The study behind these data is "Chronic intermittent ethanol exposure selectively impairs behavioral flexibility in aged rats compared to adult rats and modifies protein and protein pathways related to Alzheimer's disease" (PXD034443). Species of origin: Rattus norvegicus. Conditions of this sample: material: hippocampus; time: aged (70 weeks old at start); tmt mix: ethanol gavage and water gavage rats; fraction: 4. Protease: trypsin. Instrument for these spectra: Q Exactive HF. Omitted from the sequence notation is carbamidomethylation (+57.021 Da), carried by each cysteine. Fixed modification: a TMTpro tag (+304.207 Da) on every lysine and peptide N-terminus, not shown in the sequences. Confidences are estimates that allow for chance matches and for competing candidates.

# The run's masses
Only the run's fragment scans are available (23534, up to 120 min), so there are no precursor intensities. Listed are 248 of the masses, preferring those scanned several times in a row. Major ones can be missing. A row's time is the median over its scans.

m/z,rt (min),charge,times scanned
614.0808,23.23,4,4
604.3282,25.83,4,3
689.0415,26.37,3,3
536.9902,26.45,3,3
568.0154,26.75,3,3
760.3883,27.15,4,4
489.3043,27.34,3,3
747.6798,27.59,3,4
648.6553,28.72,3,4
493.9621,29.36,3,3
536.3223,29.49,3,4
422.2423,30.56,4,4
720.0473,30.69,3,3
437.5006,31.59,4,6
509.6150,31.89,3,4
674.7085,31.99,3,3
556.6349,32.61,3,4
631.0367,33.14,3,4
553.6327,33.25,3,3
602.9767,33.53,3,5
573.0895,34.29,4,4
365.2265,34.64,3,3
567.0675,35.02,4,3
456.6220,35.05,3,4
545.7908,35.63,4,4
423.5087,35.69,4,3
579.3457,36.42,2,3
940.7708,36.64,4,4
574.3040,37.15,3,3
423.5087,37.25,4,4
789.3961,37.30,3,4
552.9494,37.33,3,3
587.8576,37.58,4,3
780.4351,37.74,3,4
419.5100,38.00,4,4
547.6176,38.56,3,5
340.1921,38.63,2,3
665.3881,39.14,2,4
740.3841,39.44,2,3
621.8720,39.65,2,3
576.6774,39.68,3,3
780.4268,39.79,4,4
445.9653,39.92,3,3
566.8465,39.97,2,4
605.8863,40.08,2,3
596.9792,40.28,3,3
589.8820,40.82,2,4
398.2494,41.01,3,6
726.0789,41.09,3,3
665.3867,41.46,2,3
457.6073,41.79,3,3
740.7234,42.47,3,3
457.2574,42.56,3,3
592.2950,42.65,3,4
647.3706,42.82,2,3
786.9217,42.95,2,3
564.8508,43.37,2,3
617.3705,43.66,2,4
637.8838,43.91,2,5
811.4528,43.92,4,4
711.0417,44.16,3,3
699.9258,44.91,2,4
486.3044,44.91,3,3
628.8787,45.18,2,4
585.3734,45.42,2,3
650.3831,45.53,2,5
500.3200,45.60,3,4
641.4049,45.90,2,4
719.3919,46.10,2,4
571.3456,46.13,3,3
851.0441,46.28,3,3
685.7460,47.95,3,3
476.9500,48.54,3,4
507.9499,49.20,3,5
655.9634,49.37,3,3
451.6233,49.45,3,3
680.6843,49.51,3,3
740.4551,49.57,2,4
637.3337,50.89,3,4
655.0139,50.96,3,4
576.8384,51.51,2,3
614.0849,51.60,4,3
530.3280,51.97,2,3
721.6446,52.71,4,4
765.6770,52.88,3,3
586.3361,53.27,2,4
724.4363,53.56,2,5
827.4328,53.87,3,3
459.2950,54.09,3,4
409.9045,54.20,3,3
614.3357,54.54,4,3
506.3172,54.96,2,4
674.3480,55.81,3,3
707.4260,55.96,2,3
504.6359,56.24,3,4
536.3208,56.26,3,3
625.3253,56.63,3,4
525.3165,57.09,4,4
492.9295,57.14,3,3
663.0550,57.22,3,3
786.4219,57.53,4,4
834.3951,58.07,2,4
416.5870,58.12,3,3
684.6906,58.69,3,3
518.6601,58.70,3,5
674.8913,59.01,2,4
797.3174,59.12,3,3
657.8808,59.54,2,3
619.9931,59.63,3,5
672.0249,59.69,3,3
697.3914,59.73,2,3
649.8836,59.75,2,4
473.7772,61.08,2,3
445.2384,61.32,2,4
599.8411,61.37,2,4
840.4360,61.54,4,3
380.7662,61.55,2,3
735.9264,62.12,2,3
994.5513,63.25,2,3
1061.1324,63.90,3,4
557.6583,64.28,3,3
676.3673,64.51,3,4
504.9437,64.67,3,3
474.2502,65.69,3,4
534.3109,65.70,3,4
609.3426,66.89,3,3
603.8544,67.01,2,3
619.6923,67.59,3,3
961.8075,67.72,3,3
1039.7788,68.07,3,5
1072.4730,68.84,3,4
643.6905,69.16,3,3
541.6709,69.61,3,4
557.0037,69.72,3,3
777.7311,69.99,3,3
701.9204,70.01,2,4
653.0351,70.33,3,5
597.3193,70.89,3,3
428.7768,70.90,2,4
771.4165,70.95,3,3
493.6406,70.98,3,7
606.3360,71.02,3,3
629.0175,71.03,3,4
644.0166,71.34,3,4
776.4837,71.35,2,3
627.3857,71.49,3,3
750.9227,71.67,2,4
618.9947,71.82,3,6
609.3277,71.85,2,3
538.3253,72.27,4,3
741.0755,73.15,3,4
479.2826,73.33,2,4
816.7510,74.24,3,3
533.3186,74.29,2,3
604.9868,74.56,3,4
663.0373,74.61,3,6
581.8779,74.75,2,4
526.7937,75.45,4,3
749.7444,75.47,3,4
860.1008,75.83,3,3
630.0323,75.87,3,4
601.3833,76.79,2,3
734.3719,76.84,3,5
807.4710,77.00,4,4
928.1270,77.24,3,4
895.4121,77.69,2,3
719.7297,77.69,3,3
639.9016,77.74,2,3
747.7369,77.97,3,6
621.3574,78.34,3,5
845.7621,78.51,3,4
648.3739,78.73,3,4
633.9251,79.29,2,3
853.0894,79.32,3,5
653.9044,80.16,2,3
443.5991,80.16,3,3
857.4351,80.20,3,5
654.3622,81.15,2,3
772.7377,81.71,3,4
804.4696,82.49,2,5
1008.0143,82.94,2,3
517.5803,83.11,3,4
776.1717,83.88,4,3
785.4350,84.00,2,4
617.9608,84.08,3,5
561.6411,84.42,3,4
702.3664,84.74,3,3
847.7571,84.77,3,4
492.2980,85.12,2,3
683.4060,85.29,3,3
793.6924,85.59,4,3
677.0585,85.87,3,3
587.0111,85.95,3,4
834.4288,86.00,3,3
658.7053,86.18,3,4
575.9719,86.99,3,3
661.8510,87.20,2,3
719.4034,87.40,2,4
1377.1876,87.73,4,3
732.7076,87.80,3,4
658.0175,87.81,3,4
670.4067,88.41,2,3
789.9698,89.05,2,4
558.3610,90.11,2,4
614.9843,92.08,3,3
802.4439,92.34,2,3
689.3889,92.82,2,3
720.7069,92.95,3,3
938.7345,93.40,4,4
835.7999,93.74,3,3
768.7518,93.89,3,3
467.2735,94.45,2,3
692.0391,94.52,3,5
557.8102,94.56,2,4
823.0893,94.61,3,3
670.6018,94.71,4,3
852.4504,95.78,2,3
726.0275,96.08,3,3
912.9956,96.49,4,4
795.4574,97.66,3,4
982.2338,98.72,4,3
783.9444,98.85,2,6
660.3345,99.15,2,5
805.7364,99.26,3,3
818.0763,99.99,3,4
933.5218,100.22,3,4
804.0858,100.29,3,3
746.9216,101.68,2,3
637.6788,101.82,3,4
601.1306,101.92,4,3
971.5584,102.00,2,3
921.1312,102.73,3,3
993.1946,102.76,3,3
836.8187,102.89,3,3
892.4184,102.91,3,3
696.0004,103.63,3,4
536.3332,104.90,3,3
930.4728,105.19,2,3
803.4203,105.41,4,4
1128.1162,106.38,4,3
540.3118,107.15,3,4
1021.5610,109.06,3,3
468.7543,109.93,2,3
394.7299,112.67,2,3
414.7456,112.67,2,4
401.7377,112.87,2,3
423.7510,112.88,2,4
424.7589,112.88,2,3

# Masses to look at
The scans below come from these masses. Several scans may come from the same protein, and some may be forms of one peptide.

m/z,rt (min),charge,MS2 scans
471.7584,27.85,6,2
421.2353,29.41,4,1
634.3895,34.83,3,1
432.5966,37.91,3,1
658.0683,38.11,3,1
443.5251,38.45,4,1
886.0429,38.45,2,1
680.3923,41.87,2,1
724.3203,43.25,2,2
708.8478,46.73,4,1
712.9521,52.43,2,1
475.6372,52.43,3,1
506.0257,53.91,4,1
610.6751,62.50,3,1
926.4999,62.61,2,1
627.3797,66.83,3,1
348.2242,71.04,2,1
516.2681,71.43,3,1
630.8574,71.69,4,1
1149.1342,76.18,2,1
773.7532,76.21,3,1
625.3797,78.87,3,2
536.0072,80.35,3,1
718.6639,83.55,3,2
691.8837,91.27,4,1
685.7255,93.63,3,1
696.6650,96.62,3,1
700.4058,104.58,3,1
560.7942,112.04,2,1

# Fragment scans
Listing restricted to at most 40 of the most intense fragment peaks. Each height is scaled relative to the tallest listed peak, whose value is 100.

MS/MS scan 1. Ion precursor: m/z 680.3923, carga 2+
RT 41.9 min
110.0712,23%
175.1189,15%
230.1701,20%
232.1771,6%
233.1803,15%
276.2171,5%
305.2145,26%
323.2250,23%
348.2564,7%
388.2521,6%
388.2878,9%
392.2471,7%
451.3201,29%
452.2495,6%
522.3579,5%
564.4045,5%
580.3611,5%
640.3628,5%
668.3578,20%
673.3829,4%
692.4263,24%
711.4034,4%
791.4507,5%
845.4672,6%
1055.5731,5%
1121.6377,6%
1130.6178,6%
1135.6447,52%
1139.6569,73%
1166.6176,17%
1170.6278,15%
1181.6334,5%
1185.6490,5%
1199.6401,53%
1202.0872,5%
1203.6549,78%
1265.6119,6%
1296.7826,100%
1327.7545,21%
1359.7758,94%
Peak annotations:
y1	451.3201
y4	692.4263
b1	392.2471
b3	668.3578
a3	640.3628
precursor	1359.7758
cleaved tag	305.2145
Putative peptide: SFEPSGK (90%)

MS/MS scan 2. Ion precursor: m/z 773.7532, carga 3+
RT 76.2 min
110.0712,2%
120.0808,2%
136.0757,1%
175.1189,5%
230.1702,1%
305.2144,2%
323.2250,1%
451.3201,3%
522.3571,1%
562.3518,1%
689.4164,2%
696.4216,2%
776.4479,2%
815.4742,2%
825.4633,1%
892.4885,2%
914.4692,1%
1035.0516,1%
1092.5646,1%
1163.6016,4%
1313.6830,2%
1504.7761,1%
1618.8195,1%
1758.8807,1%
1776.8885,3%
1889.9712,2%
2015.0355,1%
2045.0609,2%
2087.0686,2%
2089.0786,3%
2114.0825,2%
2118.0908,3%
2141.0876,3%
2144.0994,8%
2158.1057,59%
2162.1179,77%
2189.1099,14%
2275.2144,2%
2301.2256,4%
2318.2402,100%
Peak annotations:
y1	175.1189
y8	815.4742
b3	562.3518
b6	892.4885
b12	1504.7761
b13	1618.8195
b15	1776.8885
b16	1889.9712
y13-NH3	1313.6830
b15-H2O	1758.8807
cleaved tag	305.2144
Putative peptide: GTVLCGPPPAVENASLVGVR with a sodium ion in place of a proton (+21.982 Da); the site is not settled (40%)

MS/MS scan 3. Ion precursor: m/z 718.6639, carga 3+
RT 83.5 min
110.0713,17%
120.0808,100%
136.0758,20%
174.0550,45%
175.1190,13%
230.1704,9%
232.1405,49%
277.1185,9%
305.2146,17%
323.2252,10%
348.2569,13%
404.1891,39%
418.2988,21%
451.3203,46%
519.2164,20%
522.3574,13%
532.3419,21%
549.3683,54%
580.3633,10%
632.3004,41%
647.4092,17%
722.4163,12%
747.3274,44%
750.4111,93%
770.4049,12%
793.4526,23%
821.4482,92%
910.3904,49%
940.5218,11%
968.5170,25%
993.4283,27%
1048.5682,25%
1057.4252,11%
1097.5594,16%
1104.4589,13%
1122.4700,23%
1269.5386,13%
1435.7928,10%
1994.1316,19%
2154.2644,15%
Peak annotations:
y1	175.1190
y2	232.1405
y4	404.1891
y5	519.2164
y6	632.3004
y7	747.3274
y8	910.3904
y9	1057.4252
b1	418.2988
b2	532.3419
b3	750.4111
b4	821.4482
b5	968.5170
b6	1097.5594
y9-CH4SO	993.4283
y10-CH4SO	1122.4700
y11-CH4SO	1269.5386
a3	722.4163
a4	793.4526
a5	940.5218
FE internal	277.1185
imm. F	120.0808
imm. Y	136.0758
cleaved tag	305.2146
Putative peptide: LNW[+31.9898]AFEM[+15.9949]YDLDGDGR (90%)

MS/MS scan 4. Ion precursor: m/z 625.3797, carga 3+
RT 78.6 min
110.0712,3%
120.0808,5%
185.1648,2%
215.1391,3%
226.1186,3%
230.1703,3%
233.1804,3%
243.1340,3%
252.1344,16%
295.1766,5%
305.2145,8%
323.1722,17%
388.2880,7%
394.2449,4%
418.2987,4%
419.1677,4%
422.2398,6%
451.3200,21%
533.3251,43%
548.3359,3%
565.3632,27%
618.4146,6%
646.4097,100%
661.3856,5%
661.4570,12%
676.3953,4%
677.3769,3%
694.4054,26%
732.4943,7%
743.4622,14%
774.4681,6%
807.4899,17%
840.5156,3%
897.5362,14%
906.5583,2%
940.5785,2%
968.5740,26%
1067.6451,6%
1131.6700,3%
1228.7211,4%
Peak annotations:
y1	451.3200
y2	565.3632
y3	694.4054
y4	807.4899
y5	906.5583
y8	1131.6700
y9	1228.7211
b1	418.2987
b2	533.3251
b3	646.4097
b4	743.4622
b5	840.5156
b6	897.5362
b7	968.5740
b8	1067.6451
y2-NH3	548.3359
y3-H2O	676.3953
y3-NH3	677.3769
a3	618.4146
a7	940.5785
LE-CO internal	215.1391
PGA internal	226.1186
LE internal	243.1340
PPG internal	252.1344
PPGA internal	323.1722
PPGAV internal	422.2398
cleaved tag	305.2145
Putative peptide: IDIPPGAVLENK (99%)

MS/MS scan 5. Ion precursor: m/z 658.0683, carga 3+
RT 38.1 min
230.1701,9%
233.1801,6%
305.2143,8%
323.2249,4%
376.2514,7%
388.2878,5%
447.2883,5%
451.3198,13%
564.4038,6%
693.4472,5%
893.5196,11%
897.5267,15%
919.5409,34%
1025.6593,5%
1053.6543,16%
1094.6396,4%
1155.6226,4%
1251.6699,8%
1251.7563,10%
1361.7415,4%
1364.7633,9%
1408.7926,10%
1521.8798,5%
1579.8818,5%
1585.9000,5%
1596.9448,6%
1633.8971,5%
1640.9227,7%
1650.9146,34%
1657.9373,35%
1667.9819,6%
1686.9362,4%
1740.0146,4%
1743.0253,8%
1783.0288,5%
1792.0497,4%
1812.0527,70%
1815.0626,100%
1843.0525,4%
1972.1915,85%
Peak annotations:
y1	451.3198
y2	564.4038
y3	693.4472
y5	919.5409
y9	1596.9448
b1	376.2514
b2	447.2883
b5	1053.6543
b8	1408.7926
b9	1521.8798
a5	1025.6593
precursor	1972.1915
cleaved tag	305.2143
Putative peptide: AASSKPEEIK (99%)

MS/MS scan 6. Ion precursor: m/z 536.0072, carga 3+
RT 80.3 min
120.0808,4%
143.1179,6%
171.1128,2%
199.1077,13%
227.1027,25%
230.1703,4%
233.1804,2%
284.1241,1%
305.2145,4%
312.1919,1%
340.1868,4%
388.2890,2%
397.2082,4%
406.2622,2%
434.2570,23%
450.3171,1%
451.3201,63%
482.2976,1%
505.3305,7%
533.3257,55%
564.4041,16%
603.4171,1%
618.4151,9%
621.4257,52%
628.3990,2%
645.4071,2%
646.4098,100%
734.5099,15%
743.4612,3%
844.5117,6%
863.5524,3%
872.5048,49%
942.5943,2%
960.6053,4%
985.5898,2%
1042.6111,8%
Peak annotations:
y1	451.3201
y2	564.4041
y3	621.4257
y4	734.5099
y5	863.5524
y6	960.6053
b1	434.2570
b2	533.3257
b3	646.4098
b4	743.4612
b5	872.5048
b6	985.5898
b7	1042.6111
y3-H2O	603.4171
y6-H2O	942.5943
b3-H2O	628.3990
a1	406.2622
a2	505.3305
a3	618.4151
a5	844.5117
LG-CO internal	143.1179
LG internal	171.1128
PE-CO internal	199.1077
PE internal	227.1027
LPE internal	340.1868
PELG internal	397.2082
cleaved tag	305.2145
Putative peptide: EVLPELGIK (99%)

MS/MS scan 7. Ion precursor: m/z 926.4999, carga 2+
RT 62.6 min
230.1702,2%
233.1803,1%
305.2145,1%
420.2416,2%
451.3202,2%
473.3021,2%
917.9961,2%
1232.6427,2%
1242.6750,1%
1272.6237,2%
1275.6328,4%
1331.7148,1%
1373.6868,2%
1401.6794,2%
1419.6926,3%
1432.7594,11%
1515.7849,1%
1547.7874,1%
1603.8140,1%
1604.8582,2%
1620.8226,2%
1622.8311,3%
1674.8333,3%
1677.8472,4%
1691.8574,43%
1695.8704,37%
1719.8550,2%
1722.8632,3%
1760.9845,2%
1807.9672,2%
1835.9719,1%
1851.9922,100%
Peak annotations: none
Putative peptide: no peptide assigned

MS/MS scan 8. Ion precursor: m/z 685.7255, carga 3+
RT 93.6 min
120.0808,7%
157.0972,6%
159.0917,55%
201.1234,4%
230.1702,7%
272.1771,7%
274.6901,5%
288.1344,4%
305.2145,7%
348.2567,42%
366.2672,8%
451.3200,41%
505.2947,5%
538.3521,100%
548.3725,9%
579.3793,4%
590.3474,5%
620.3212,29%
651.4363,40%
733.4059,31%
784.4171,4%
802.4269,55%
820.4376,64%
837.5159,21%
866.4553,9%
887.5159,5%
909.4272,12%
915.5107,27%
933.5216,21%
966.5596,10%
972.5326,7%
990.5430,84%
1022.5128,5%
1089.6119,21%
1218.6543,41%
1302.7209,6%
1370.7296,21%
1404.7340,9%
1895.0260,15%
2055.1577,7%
Peak annotations:
y1	451.3200
y2	538.3521
y3	651.4363
y4	837.5159
y5	966.5596
b2	505.2947
b3	620.3212
b4	733.4059
b5	820.4376
b6	933.5216
b7	990.5430
b8	1089.6119
b9	1218.6543
b10	1404.7340
b5-H2O	802.4269
b6-H2O	915.5107
b7-H2O	972.5326
a1	348.2567
precursor	2055.1577
GV internal	157.0972
LS internal	201.1234
imm. W	159.0917
cleaved tag	305.2145
Putative peptide: AEDLSLGVEWLSK (99%)

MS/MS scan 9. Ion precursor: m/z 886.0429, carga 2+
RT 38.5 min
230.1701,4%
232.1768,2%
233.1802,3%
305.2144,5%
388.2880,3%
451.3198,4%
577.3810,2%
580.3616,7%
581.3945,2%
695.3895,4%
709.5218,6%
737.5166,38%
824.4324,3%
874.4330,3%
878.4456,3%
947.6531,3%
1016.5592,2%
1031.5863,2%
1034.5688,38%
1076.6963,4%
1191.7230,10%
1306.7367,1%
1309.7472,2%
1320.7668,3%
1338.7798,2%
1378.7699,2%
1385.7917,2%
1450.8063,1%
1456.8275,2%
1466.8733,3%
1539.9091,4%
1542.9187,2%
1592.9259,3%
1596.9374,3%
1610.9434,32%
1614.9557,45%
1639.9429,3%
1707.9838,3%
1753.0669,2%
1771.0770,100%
Peak annotations:
y1	451.3198
y2	580.3616
y3	695.3895
y4	824.4324
y6	1034.5688
b1	737.5166
b3	947.6531
b4	1076.6963
b5	1191.7230
b6	1320.7668
y6-H2O	1016.5592
a1	709.5218
precursor	1771.0770
cleaved tag	305.2144
Putative peptide: KPLEDEK (98%)

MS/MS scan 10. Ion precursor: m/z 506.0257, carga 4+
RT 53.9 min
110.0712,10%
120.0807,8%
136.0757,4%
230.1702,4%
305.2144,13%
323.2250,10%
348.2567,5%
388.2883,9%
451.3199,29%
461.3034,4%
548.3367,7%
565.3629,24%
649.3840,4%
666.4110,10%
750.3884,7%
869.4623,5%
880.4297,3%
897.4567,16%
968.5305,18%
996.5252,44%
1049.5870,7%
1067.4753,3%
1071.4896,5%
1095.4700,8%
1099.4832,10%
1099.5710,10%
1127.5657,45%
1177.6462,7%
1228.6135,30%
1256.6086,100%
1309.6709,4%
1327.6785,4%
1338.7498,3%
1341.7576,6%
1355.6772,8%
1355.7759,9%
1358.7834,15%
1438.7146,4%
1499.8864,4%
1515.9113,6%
Peak annotations:
y1	451.3199
y2	565.3629
y3	666.4110
b3	750.3884
b4	897.4567
b5	996.5252
b6	1127.5657
b7	1256.6086
b8	1355.6772
y2-NH3	548.3367
y3-NH3	649.3840
b4-NH3	880.4297
b9-H2O	1438.7146
a4	869.4623
a5	968.5305
a6	1099.5710
a7	1228.6135
a8	1327.6785
imm. F	120.0807
cleaved tag	305.2144
Putative peptide: RCEFVMEVTNK (99%)

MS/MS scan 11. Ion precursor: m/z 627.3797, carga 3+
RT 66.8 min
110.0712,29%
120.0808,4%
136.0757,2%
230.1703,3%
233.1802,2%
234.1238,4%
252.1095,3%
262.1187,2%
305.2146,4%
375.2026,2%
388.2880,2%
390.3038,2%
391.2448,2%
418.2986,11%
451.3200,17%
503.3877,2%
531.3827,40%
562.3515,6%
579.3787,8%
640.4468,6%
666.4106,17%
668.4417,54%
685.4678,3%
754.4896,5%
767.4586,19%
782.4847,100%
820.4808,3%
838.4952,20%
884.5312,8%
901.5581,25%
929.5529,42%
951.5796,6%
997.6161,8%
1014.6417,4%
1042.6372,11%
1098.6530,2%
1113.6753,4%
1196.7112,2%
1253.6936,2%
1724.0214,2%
Peak annotations:
y1	451.3200
y2	579.3787
y3	666.4106
y4	767.4586
y5	838.4952
y6	951.5796
y7	1098.6530
b1	418.2986
b2	531.3827
b3	668.4417
b4	782.4847
b5	929.5529
b6	1042.6372
b7	1113.6753
y2-NH3	562.3515
y5-H2O	820.4808
b8-H2O	1196.7112
a1	390.3038
a2	503.3877
a3	640.4468
a4	754.4896
a5	901.5581
a6	1014.6417
NF-CO internal	234.1238
HN internal	252.1095
NF internal	262.1187
NFL internal	375.2026
imm. H	110.0712
imm. F	120.0808
cleaved tag	305.2146
Putative peptide: LLHNFLATSQK (99%)

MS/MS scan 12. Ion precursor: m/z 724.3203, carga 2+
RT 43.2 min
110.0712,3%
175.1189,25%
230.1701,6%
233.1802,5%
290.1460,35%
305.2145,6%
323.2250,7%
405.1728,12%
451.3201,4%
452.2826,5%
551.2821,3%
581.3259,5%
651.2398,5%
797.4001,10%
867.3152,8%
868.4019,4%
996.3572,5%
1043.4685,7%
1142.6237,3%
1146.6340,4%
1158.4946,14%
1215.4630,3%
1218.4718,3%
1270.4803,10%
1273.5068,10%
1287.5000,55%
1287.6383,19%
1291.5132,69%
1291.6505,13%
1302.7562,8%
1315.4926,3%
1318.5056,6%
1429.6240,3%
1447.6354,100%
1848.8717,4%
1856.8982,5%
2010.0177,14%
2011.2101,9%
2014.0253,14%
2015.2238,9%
Peak annotations:
y1	175.1189
y2	290.1460
y3	405.1728
y5	651.2398
y7	867.3152
y8	996.3572
b1	452.2826
b2	581.3259
b4	797.4001
b6	1043.4685
b7	1158.4946
precursor	1447.6354
cleaved tag	305.2145
Putative peptide: FESEMDDDR (99%)

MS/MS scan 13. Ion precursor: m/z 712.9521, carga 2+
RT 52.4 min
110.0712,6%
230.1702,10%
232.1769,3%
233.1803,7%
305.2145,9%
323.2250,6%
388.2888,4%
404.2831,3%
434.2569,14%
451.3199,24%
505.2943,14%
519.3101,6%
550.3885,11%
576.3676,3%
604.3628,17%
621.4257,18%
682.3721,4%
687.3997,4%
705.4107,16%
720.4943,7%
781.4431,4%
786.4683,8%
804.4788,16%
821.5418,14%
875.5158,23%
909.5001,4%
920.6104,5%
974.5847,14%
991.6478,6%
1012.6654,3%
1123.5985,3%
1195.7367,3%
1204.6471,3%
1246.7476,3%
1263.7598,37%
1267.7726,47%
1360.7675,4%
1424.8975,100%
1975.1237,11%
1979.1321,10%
Peak annotations:
y1	451.3199
y2	550.3885
y3	621.4257
y4	720.4943
y5	821.5418
y6	920.6104
y7	991.6478
b1	434.2569
b2	505.2943
b3	604.3628
b4	705.4107
b5	804.4788
b6	875.5158
b7	974.5847
b4-H2O	687.3997
b5-H2O	786.4683
a3	576.3676
precursor	1424.8975
cleaved tag	305.2145
Putative peptide: EAVTVAVK (99%)

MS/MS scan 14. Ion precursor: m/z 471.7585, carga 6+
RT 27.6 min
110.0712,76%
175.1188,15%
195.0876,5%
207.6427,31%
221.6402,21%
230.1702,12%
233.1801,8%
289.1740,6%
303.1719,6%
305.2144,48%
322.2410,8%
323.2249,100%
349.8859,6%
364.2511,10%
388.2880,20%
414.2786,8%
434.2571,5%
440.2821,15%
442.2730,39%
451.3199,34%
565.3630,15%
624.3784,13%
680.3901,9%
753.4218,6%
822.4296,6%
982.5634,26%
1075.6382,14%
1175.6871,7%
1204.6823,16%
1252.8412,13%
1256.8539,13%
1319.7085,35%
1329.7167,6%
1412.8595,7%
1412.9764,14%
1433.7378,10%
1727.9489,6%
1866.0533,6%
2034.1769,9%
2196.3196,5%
Peak annotations: none
Putative peptide: unassigned

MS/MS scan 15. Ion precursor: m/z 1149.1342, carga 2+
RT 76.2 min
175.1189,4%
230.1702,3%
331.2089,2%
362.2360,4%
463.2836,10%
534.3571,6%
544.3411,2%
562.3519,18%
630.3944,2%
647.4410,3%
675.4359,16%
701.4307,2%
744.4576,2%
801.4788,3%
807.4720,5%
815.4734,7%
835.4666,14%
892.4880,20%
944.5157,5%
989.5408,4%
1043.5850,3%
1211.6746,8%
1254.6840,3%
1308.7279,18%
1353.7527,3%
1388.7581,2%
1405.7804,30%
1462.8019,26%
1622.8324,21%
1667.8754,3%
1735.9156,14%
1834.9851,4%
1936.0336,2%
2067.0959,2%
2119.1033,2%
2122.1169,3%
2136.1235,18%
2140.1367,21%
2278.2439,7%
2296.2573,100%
Peak annotations:
y1	175.1189
y3	331.2089
y6	630.3944
y7	701.4307
y8	815.4734
y9	944.5157
y10	1043.5850
y12	1211.6746
y13	1308.7279
y14	1405.7804
y15	1462.8019
y16	1622.8324
y17	1735.9156
y18	1834.9851
y19	1936.0336
b1	362.2360
b2	463.2836
b3	562.3519
b4	675.4359
b5	835.4666
b6	892.4880
b7	989.5408
b10	1254.6840
b11	1353.7527
b14	1667.8754
y14-NH3	1388.7581
b3-H2O	544.3411
a3	534.3571
a4	647.4410
a5	807.4720
Putative peptide: GTVLCGPPPAVENASLVGVR (99%)

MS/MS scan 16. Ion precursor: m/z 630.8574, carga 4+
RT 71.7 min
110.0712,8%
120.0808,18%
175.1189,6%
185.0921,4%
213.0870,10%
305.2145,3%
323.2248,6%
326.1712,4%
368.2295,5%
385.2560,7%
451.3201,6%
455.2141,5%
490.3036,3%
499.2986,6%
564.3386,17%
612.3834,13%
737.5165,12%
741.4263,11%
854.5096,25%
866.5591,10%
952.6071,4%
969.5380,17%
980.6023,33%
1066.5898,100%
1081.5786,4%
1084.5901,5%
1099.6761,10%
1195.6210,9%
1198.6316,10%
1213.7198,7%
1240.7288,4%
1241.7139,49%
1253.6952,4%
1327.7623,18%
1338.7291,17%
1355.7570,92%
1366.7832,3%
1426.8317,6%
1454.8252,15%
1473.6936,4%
Peak annotations:
y1	175.1189
y3	385.2560
y4	499.2986
y5	612.3834
y6	741.4263
y7	854.5096
y8	969.5380
y9	1066.5898
b1	737.5165
b2	866.5591
b3	980.6023
b4++	564.3386
b5	1241.7139
b6	1355.7570
b7	1454.8252
y3-NH3	368.2295
b6-NH3	1338.7291
a3	952.6071
a5	1213.7198
a6	1327.7623
a7	1426.8317
PD-CO internal	185.0921
PD internal	213.0870
PDL internal	326.1712
PDLE internal	455.2141
imm. F	120.0808
cleaved tag	305.2145
Putative peptide: KENFNNVPDLELNPIR (99%)

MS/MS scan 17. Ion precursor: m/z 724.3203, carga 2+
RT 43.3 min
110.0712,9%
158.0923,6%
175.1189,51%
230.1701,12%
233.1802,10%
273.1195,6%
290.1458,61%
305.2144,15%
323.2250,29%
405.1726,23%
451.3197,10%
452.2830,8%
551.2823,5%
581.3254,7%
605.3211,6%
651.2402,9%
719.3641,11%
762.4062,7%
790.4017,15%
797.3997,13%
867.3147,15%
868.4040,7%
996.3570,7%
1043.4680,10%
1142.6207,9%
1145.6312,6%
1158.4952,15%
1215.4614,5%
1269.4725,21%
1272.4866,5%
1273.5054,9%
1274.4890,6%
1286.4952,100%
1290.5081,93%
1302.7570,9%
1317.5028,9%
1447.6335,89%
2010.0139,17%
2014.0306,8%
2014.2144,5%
The same precursor as scan 12 and at about the same time. Recurring here: scan 12's b6, b7, y1, y2, y3, y5, y7 and y8.
Peak annotations:
y1	175.1189
y2	290.1458
y3	405.1726
y5	651.2402
y7	867.3147
y8	996.3570
b1	452.2830
b2	581.3254
b4	797.3997
b6	1043.4680
b7	1158.4952
y1-NH3	158.0923
y2-NH3	273.1195
precursor	1447.6335
cleaved tag	305.2144
Putative peptide: FESEMDDDR (99%)

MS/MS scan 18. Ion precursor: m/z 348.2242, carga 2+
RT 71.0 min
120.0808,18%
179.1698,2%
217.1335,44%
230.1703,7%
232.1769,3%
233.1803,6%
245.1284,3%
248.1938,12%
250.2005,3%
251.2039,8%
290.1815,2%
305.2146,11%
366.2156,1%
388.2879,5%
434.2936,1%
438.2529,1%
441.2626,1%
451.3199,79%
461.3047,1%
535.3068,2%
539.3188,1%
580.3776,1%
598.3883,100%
Peak annotations: none
Putative peptide: not identified

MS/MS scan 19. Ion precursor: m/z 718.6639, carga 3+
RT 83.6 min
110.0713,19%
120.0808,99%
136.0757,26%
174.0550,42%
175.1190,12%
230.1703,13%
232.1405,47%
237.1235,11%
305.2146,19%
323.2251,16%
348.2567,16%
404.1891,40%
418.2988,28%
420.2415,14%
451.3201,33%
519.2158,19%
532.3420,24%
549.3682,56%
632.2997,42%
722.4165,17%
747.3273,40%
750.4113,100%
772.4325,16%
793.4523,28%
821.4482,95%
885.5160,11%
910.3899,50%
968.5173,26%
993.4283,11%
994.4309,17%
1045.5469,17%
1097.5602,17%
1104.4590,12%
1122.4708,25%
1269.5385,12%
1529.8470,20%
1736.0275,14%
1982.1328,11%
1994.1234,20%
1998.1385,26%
The same precursor as scan 3 and at about the same time. The peaks in common include that scan's b6, y1, y2, y4, y5, y6, y7 and y8.
Peak annotations:
y1	175.1190
y2	232.1405
y4	404.1891
y5	519.2158
y6	632.2997
y7	747.3273
y8	910.3899
b1	418.2988
b2	532.3420
b3	750.4113
b4	821.4482
b5	968.5173
b6	1097.5602
y9-CH4SO	993.4283
y10-CH4SO	1122.4708
y11-CH4SO	1269.5385
a3	722.4165
a4	793.4523
imm. F	120.0808
imm. Y	136.0757
cleaved tag	305.2146
Putative peptide: LNW[+31.9898]AFEM[+15.9949]YDLDGDGR (90%)

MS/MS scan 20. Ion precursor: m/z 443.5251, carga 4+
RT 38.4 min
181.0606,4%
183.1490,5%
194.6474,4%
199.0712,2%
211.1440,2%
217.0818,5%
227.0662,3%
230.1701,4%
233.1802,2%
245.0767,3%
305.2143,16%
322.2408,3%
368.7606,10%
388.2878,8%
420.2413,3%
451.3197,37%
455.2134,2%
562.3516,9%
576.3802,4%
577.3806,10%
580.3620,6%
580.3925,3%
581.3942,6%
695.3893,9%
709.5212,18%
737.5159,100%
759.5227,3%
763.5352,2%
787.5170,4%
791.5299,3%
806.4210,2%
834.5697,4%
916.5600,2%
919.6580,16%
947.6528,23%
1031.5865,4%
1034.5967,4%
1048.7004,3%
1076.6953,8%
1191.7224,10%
The same neutral mass as scan 9, at another charge and at about the same time. The peaks in common include that scan's b1, b3, b4, b5, y1, y2 and y3.
Peak annotations:
y1	451.3197
y2	580.3620
y3	695.3893
b1	737.5159
b2	834.5697
b3	947.6528
b4	1076.6953
b5	1191.7224
y2-H2O	562.3516
y4-H2O	806.4210
a1	709.5212
a3	919.6580
a4	1048.7004
PL-CO internal	183.1490
PL internal	211.1440
ED-CO internal	217.0818
ED-H2O internal	227.0662
ED internal	245.0767
PLED internal	455.2134
cleaved tag	305.2143
Putative peptide: KPLEDEK (99%)

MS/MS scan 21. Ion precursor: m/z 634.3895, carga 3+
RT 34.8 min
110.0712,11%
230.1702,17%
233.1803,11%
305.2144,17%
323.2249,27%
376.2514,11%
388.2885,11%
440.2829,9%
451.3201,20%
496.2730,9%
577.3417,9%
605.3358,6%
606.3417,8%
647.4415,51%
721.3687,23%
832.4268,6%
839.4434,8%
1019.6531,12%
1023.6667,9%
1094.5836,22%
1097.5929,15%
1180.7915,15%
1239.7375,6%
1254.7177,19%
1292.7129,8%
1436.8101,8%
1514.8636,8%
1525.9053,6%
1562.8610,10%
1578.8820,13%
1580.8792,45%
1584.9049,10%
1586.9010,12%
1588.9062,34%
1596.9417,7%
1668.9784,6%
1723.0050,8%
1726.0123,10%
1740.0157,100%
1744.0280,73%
Peak annotations:
y1	451.3201
y3	647.4415
y5	1180.7915
y8	1525.9053
b1	376.2514
b3	606.3417
b4	721.3687
b6	1254.7177
cleaved tag	305.2144
Putative peptide: ATEDTKPVK (99%)

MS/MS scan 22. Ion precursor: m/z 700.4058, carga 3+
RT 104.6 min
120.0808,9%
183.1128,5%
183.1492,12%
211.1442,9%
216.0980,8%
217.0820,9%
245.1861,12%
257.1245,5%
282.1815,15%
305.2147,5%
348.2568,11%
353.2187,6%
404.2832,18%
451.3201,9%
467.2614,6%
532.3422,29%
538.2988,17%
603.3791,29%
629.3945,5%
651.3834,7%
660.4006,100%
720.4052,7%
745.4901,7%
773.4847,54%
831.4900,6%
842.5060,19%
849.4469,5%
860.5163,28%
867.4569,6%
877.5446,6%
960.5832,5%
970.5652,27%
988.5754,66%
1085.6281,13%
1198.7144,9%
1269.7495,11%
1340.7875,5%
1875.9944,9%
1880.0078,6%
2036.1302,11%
Peak annotations:
y2	245.1861
b1	404.2832
b2	532.3422
b3	603.3791
b4	660.4006
b5	773.4847
b6	860.5163
b7	988.5754
b8	1085.6281
b9	1198.7144
b10	1269.7495
b11	1340.7875
b6-H2O	842.5060
b7-H2O	970.5652
a5	745.4901
a7	960.5832
PL-CO internal	183.1492
PL internal	211.1442
SQ internal	216.0980
SE internal	217.0820
QAG internal	257.1245
PLA internal	282.1815
PLAA internal	353.2187
PLAAGG internal	467.2614
cleaved tag	305.2147
Putative peptide: VQAGLSQPLAAGGAISELL (99%)

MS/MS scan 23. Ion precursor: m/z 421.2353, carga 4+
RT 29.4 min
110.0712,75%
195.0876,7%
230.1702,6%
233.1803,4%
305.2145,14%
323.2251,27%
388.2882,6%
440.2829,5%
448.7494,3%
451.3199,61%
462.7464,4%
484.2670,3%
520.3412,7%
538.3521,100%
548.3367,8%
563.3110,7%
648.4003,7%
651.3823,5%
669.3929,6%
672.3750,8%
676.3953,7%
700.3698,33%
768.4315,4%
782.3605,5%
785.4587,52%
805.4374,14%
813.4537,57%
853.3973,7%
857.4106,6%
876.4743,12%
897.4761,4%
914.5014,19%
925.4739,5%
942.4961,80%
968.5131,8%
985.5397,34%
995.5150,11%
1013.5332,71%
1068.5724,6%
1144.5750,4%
Peak annotations:
y1	451.3199
y2	538.3521
y3	669.3929
b4	700.3698
b5	813.4537
b6	942.4961
b7	1013.5332
b8	1144.5750
y2-H2O	520.3412
y3-H2O	651.3823
b6-NH3	925.4739
b6-H2O++	462.7464
b7-H2O	995.5150
a4	672.3750
a5	785.4587
a6	914.5014
a7	985.5397
imm. H	110.0712
cleaved tag	305.2145
Putative peptide: HGSNLEAMSK (99%)

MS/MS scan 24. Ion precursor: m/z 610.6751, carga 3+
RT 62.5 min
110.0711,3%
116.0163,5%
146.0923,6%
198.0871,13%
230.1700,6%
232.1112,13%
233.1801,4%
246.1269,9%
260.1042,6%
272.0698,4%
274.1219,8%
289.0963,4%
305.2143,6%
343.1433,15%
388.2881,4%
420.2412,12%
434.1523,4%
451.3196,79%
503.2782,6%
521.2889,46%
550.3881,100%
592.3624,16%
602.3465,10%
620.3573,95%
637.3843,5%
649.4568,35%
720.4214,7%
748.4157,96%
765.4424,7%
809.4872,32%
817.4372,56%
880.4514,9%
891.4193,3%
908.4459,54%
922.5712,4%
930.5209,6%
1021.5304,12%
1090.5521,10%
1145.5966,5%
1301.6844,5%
Peak annotations:
y1	451.3196
y2	550.3881
y3	649.4568
y4	809.4872
y5	922.5712
b1	420.2412
b2	521.2889
b3	620.3573
b4	748.4157
b5	908.4459
b6	1021.5304
b2-H2O	503.2782
b3-H2O	602.3465
b5-NH3	891.4193
a3	592.3624
a4	720.4214
a5	880.4514
CV-CO internal	232.1112
CL-CO internal	246.1269
CV internal	260.1042
CL internal	274.1219
QC internal	289.0963
CLC internal	434.1523
cleaved tag	305.2143
Putative peptide: DTVQCLCVVK (99%)

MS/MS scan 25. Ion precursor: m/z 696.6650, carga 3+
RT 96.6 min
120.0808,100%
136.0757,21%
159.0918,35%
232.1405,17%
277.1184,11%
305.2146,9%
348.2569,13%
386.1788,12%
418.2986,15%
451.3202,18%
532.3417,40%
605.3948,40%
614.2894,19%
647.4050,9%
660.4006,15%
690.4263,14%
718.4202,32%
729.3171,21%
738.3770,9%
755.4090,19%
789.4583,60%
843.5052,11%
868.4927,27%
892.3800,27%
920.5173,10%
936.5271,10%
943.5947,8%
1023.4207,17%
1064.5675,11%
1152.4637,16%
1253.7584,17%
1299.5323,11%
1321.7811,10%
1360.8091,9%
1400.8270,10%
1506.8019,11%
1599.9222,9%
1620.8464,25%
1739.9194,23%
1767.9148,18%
Relative to scan 3, this peptide measures about 66.00 Da lighter. Shared peaks include scan 3's b1, b2 and y2.
Peak annotations:
y2	232.1405
y4	386.1788
y6	614.2894
y7	729.3171
y8	892.3800
y9	1023.4207
y10	1152.4637
y11	1299.5323
b1	418.2986
b2	532.3417
b3	718.4202
b4	789.4583
b5	936.5271
a3	690.4263
FE internal	277.1184
imm. F	120.0808
imm. Y	136.0757
imm. W	159.0918
cleaved tag	305.2146
Putative peptide: LNWAFEMYDLDGD[-18.0106]GR (80%); else LNWAFEMYDLD[-18.0106]GDGR (10%)

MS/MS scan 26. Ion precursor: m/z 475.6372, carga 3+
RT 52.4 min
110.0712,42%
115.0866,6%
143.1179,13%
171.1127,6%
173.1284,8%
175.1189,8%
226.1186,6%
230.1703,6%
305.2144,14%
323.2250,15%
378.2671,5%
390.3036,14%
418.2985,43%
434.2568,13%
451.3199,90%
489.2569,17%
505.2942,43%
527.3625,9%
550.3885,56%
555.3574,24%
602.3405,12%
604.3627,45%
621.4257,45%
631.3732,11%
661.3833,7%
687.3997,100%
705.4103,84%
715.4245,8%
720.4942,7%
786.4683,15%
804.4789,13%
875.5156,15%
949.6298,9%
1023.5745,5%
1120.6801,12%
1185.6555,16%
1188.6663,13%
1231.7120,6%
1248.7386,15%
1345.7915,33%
The same neutral mass as scan 13, in a different charge state and at about the same time. Recurring here: scan 13's b3, b4, b5, b6, y1, y2, y3 and y4.
Peak annotations:
y1	451.3199
y2	550.3885
y3	621.4257
y4	720.4942
b1	434.2568
b2	505.2942
b3	604.3627
b4	705.4103
b5	804.4789
b6	875.5156
b4-H2O	687.3997
b5-H2O	786.4683
AV-CO internal	143.1179
AV internal	171.1127
cleaved tag	305.2144
Putative peptide: EAVTVAVK (99%)

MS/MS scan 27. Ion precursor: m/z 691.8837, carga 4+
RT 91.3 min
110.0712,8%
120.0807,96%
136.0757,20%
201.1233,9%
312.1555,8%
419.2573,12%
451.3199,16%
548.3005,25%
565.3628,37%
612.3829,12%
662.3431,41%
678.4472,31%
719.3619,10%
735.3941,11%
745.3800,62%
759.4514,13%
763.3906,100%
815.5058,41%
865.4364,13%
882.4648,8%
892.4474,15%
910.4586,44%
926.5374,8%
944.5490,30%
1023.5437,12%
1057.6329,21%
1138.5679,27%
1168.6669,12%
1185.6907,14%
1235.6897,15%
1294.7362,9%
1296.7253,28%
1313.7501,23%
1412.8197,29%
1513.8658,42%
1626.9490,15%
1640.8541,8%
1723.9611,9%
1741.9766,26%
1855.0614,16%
Peak annotations:
y1	451.3199
y2	565.3628
y3	678.4472
y4	815.5058
y5	944.5490
y6	1057.6329
y7	1185.6907
y8	1313.7501
y9	1412.8197
y10	1513.8658
y11	1626.9490
y12	1741.9766
y13	1855.0614
b1	419.2573
b2	548.3005
b3	662.3431
b4	763.3906
b5	910.4586
b6	1023.5437
b7	1138.5679
y5-H2O	926.5374
y7-NH3	1168.6669
y8-NH3	1296.7253
y12-H2O	1723.9611
b4-H2O	745.3800
b5-H2O	892.4474
a4	735.3941
a5	882.4648
TV internal	201.1233
imm. H	110.0712
imm. F	120.0807
Putative peptide: NENTFLDLTVQQIEHLNK (99%)

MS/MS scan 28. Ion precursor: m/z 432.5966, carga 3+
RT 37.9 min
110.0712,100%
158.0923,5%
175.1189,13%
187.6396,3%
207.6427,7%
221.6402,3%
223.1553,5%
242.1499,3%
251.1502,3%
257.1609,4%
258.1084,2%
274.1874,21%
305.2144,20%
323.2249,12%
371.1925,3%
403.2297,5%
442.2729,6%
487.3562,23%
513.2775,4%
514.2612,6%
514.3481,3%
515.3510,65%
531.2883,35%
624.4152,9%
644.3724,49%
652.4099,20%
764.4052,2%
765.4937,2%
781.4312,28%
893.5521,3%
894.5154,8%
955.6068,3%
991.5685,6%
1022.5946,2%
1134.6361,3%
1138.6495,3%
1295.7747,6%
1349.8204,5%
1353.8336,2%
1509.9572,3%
Peak annotations:
y1	175.1189
y2	274.1874
y3	403.2297
y4	531.2883
y5	644.3724
y6	781.4312
y7	894.5154
b2	515.3510
b3	652.4099
b4	765.4937
b5	893.5521
b6	1022.5946
y1-NH3	158.0923
y2-NH3	257.1609
y4-H2O	513.2775
y4-NH3	514.2612
y6-NH3	764.4052
a2	487.3562
a3	624.4152
precursor	1295.7747
LH-CO internal	223.1553
IQ internal	242.1499
LH internal	251.1502
QE internal	258.1084
IQE internal	371.1925
imm. H	110.0712
cleaved tag	305.2144
Putative peptide: PLHIQEVR (99%)

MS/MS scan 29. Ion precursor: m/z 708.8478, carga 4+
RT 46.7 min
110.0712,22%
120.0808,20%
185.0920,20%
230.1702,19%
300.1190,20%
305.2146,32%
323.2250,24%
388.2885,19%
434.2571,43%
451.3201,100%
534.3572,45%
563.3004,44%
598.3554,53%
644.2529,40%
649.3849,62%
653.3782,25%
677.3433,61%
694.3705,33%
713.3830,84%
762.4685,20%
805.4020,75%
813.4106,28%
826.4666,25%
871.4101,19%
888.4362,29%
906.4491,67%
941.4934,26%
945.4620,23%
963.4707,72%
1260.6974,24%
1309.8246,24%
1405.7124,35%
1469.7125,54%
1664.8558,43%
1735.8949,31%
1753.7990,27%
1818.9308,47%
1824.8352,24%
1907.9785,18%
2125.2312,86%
Peak annotations:
y1	451.3201
y2	598.3554
y3	713.3830
y4	826.4666
y5	941.4934
y10	1469.7125
b1	434.2571
b2	563.3004
b3	677.3433
b4	805.4020
b5	906.4491
b6	963.4707
y2-CH4SO	534.3572
y3-CH4SO	649.3849
y4-CH4SO	762.4685
y10-CH4SO	1405.7124
b5-H2O	888.4362
b6-H2O	945.4620
PS internal	185.0920
PSD internal	300.1190
PSDTQD internal	644.2529
cleaved tag	305.2146
Putative peptide: EENQTGPTTTPSDTQDLDM[+15.9949]K (99%)

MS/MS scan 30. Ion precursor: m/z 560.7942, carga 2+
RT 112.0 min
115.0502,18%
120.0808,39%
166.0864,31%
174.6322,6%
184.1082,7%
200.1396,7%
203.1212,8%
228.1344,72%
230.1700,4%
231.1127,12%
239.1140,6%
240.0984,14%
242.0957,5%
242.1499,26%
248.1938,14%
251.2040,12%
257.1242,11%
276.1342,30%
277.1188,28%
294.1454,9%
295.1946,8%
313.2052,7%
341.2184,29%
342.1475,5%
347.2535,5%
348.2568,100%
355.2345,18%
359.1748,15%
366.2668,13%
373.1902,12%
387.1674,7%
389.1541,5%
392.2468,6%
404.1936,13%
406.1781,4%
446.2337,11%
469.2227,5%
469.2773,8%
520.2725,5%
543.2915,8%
Peak annotations: none
Putative peptide: none found

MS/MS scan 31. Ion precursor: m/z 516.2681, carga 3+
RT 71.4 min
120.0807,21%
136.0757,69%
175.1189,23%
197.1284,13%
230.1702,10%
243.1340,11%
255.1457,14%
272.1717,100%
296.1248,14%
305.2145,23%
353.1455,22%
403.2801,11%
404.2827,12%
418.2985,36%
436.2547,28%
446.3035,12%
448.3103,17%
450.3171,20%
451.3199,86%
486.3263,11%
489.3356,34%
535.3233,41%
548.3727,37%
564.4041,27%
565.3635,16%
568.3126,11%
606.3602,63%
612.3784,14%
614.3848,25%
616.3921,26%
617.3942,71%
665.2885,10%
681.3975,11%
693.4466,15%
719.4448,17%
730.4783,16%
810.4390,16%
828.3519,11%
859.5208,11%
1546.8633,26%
Peak annotations:
y1	175.1189
y2	272.1717
y5	665.2885
y6	828.3519
b1	436.2547
b2	535.3233
b3	606.3602
b4	719.4448
y2-NH3	255.1457
imm. Y	136.0757
cleaved tag	305.2145
Putative peptide: MVALYDYDPR (99%)

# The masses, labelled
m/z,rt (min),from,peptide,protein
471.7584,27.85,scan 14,not assigned,-
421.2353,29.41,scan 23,HGSNLEAMSK,Acat2
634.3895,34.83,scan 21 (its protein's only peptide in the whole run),ATEDTKPVK,Supt7l (rests on one peptide)
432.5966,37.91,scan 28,PLHIQEVR,Acot9
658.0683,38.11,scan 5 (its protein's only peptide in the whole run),AASSKPEEIK,Ccnt1 (rests on one peptide)
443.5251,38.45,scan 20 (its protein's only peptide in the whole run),KPLEDEK,Gsta3 (rests on one peptide)
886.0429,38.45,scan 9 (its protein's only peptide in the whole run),KPLEDEK,Gsta3 (rests on one peptide)
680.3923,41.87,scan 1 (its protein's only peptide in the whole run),SFEPSGK,Dido1 (rests on one peptide)
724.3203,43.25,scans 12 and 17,FESEMDDDR,Rimbp2
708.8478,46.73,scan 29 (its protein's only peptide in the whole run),EENQTGPTTTPSDTQDLDM[+15.9949]K,Palm (rests on one peptide)
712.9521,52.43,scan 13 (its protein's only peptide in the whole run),EAVTVAVK,Fgfr2 (rests on one peptide)
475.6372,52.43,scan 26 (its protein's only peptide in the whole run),EAVTVAVK,Fgfr2 (rests on one peptide)
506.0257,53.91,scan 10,RCEFVMEVTNK,Ugp2
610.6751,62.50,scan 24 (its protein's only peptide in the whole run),DTVQCLCVVK,Mag (rests on one peptide)
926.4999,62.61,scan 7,not assigned,-
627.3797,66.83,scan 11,LLHNFLATSQK,Acot9
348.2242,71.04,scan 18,not assigned,-
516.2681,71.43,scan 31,MVALYDYDPR,Rimbp2
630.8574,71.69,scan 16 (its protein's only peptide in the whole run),KENFNNVPDLELNPIR,Tesc (rests on one peptide)
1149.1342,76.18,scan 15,GTVLCGPPPAVENASLVGVR,Ncan
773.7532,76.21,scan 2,GTVLCGPPPAVENASLVGVR with a sodium ion in place of a proton (+21.982 Da) (unlocalised) (only a guess),"Ncan, if the peptide is right"
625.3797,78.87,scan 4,IDIPPGAVLENK,Ugp2
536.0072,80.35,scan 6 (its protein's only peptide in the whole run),EVLPELGIK,Serpina3l (or a close relative) (rests on one peptide)
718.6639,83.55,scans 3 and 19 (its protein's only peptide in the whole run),LNW[+31.9898]AFEM[+15.9949]YDLDGDGR,Hpcal4 (rests on one peptide)
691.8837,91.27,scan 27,NENTFLDLTVQQIEHLNK,Ugp2
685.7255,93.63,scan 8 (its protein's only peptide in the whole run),AEDLSLGVEWLSK,Mmp17 (rests on one peptide)
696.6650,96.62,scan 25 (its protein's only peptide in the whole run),LNWAFEMYDLDGD[-18.0106]GR (site uncertain),Hpcal4 (rests on one peptide)
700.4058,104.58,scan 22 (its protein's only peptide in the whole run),VQAGLSQPLAAGGAISELL,Rbbp5 (rests on one peptide)
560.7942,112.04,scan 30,not assigned,-

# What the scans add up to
- Scans 4, 10 and 27: 3 peptides of UTP--glucose-1-phosphate uridylyltransferase (Ugp2, A0A9K3Y8H8). These scans cover residues 134-151, 275-285 and 486-497 of its 508 residues.
- Scans 11 and 28: 2 peptides of Acyl-CoA thioesterase 9 (Acot9, Q5U2X8). These scans cover residues 33-40 and 65-75 of its 439 residues.
- Scans 12, 17 and 31: 2 peptides of RIMS binding protein 2 (Rimbp2, A0A0G2K4J8). These scans cover residues 162-170 and 1211-1220 of its 1306 residues.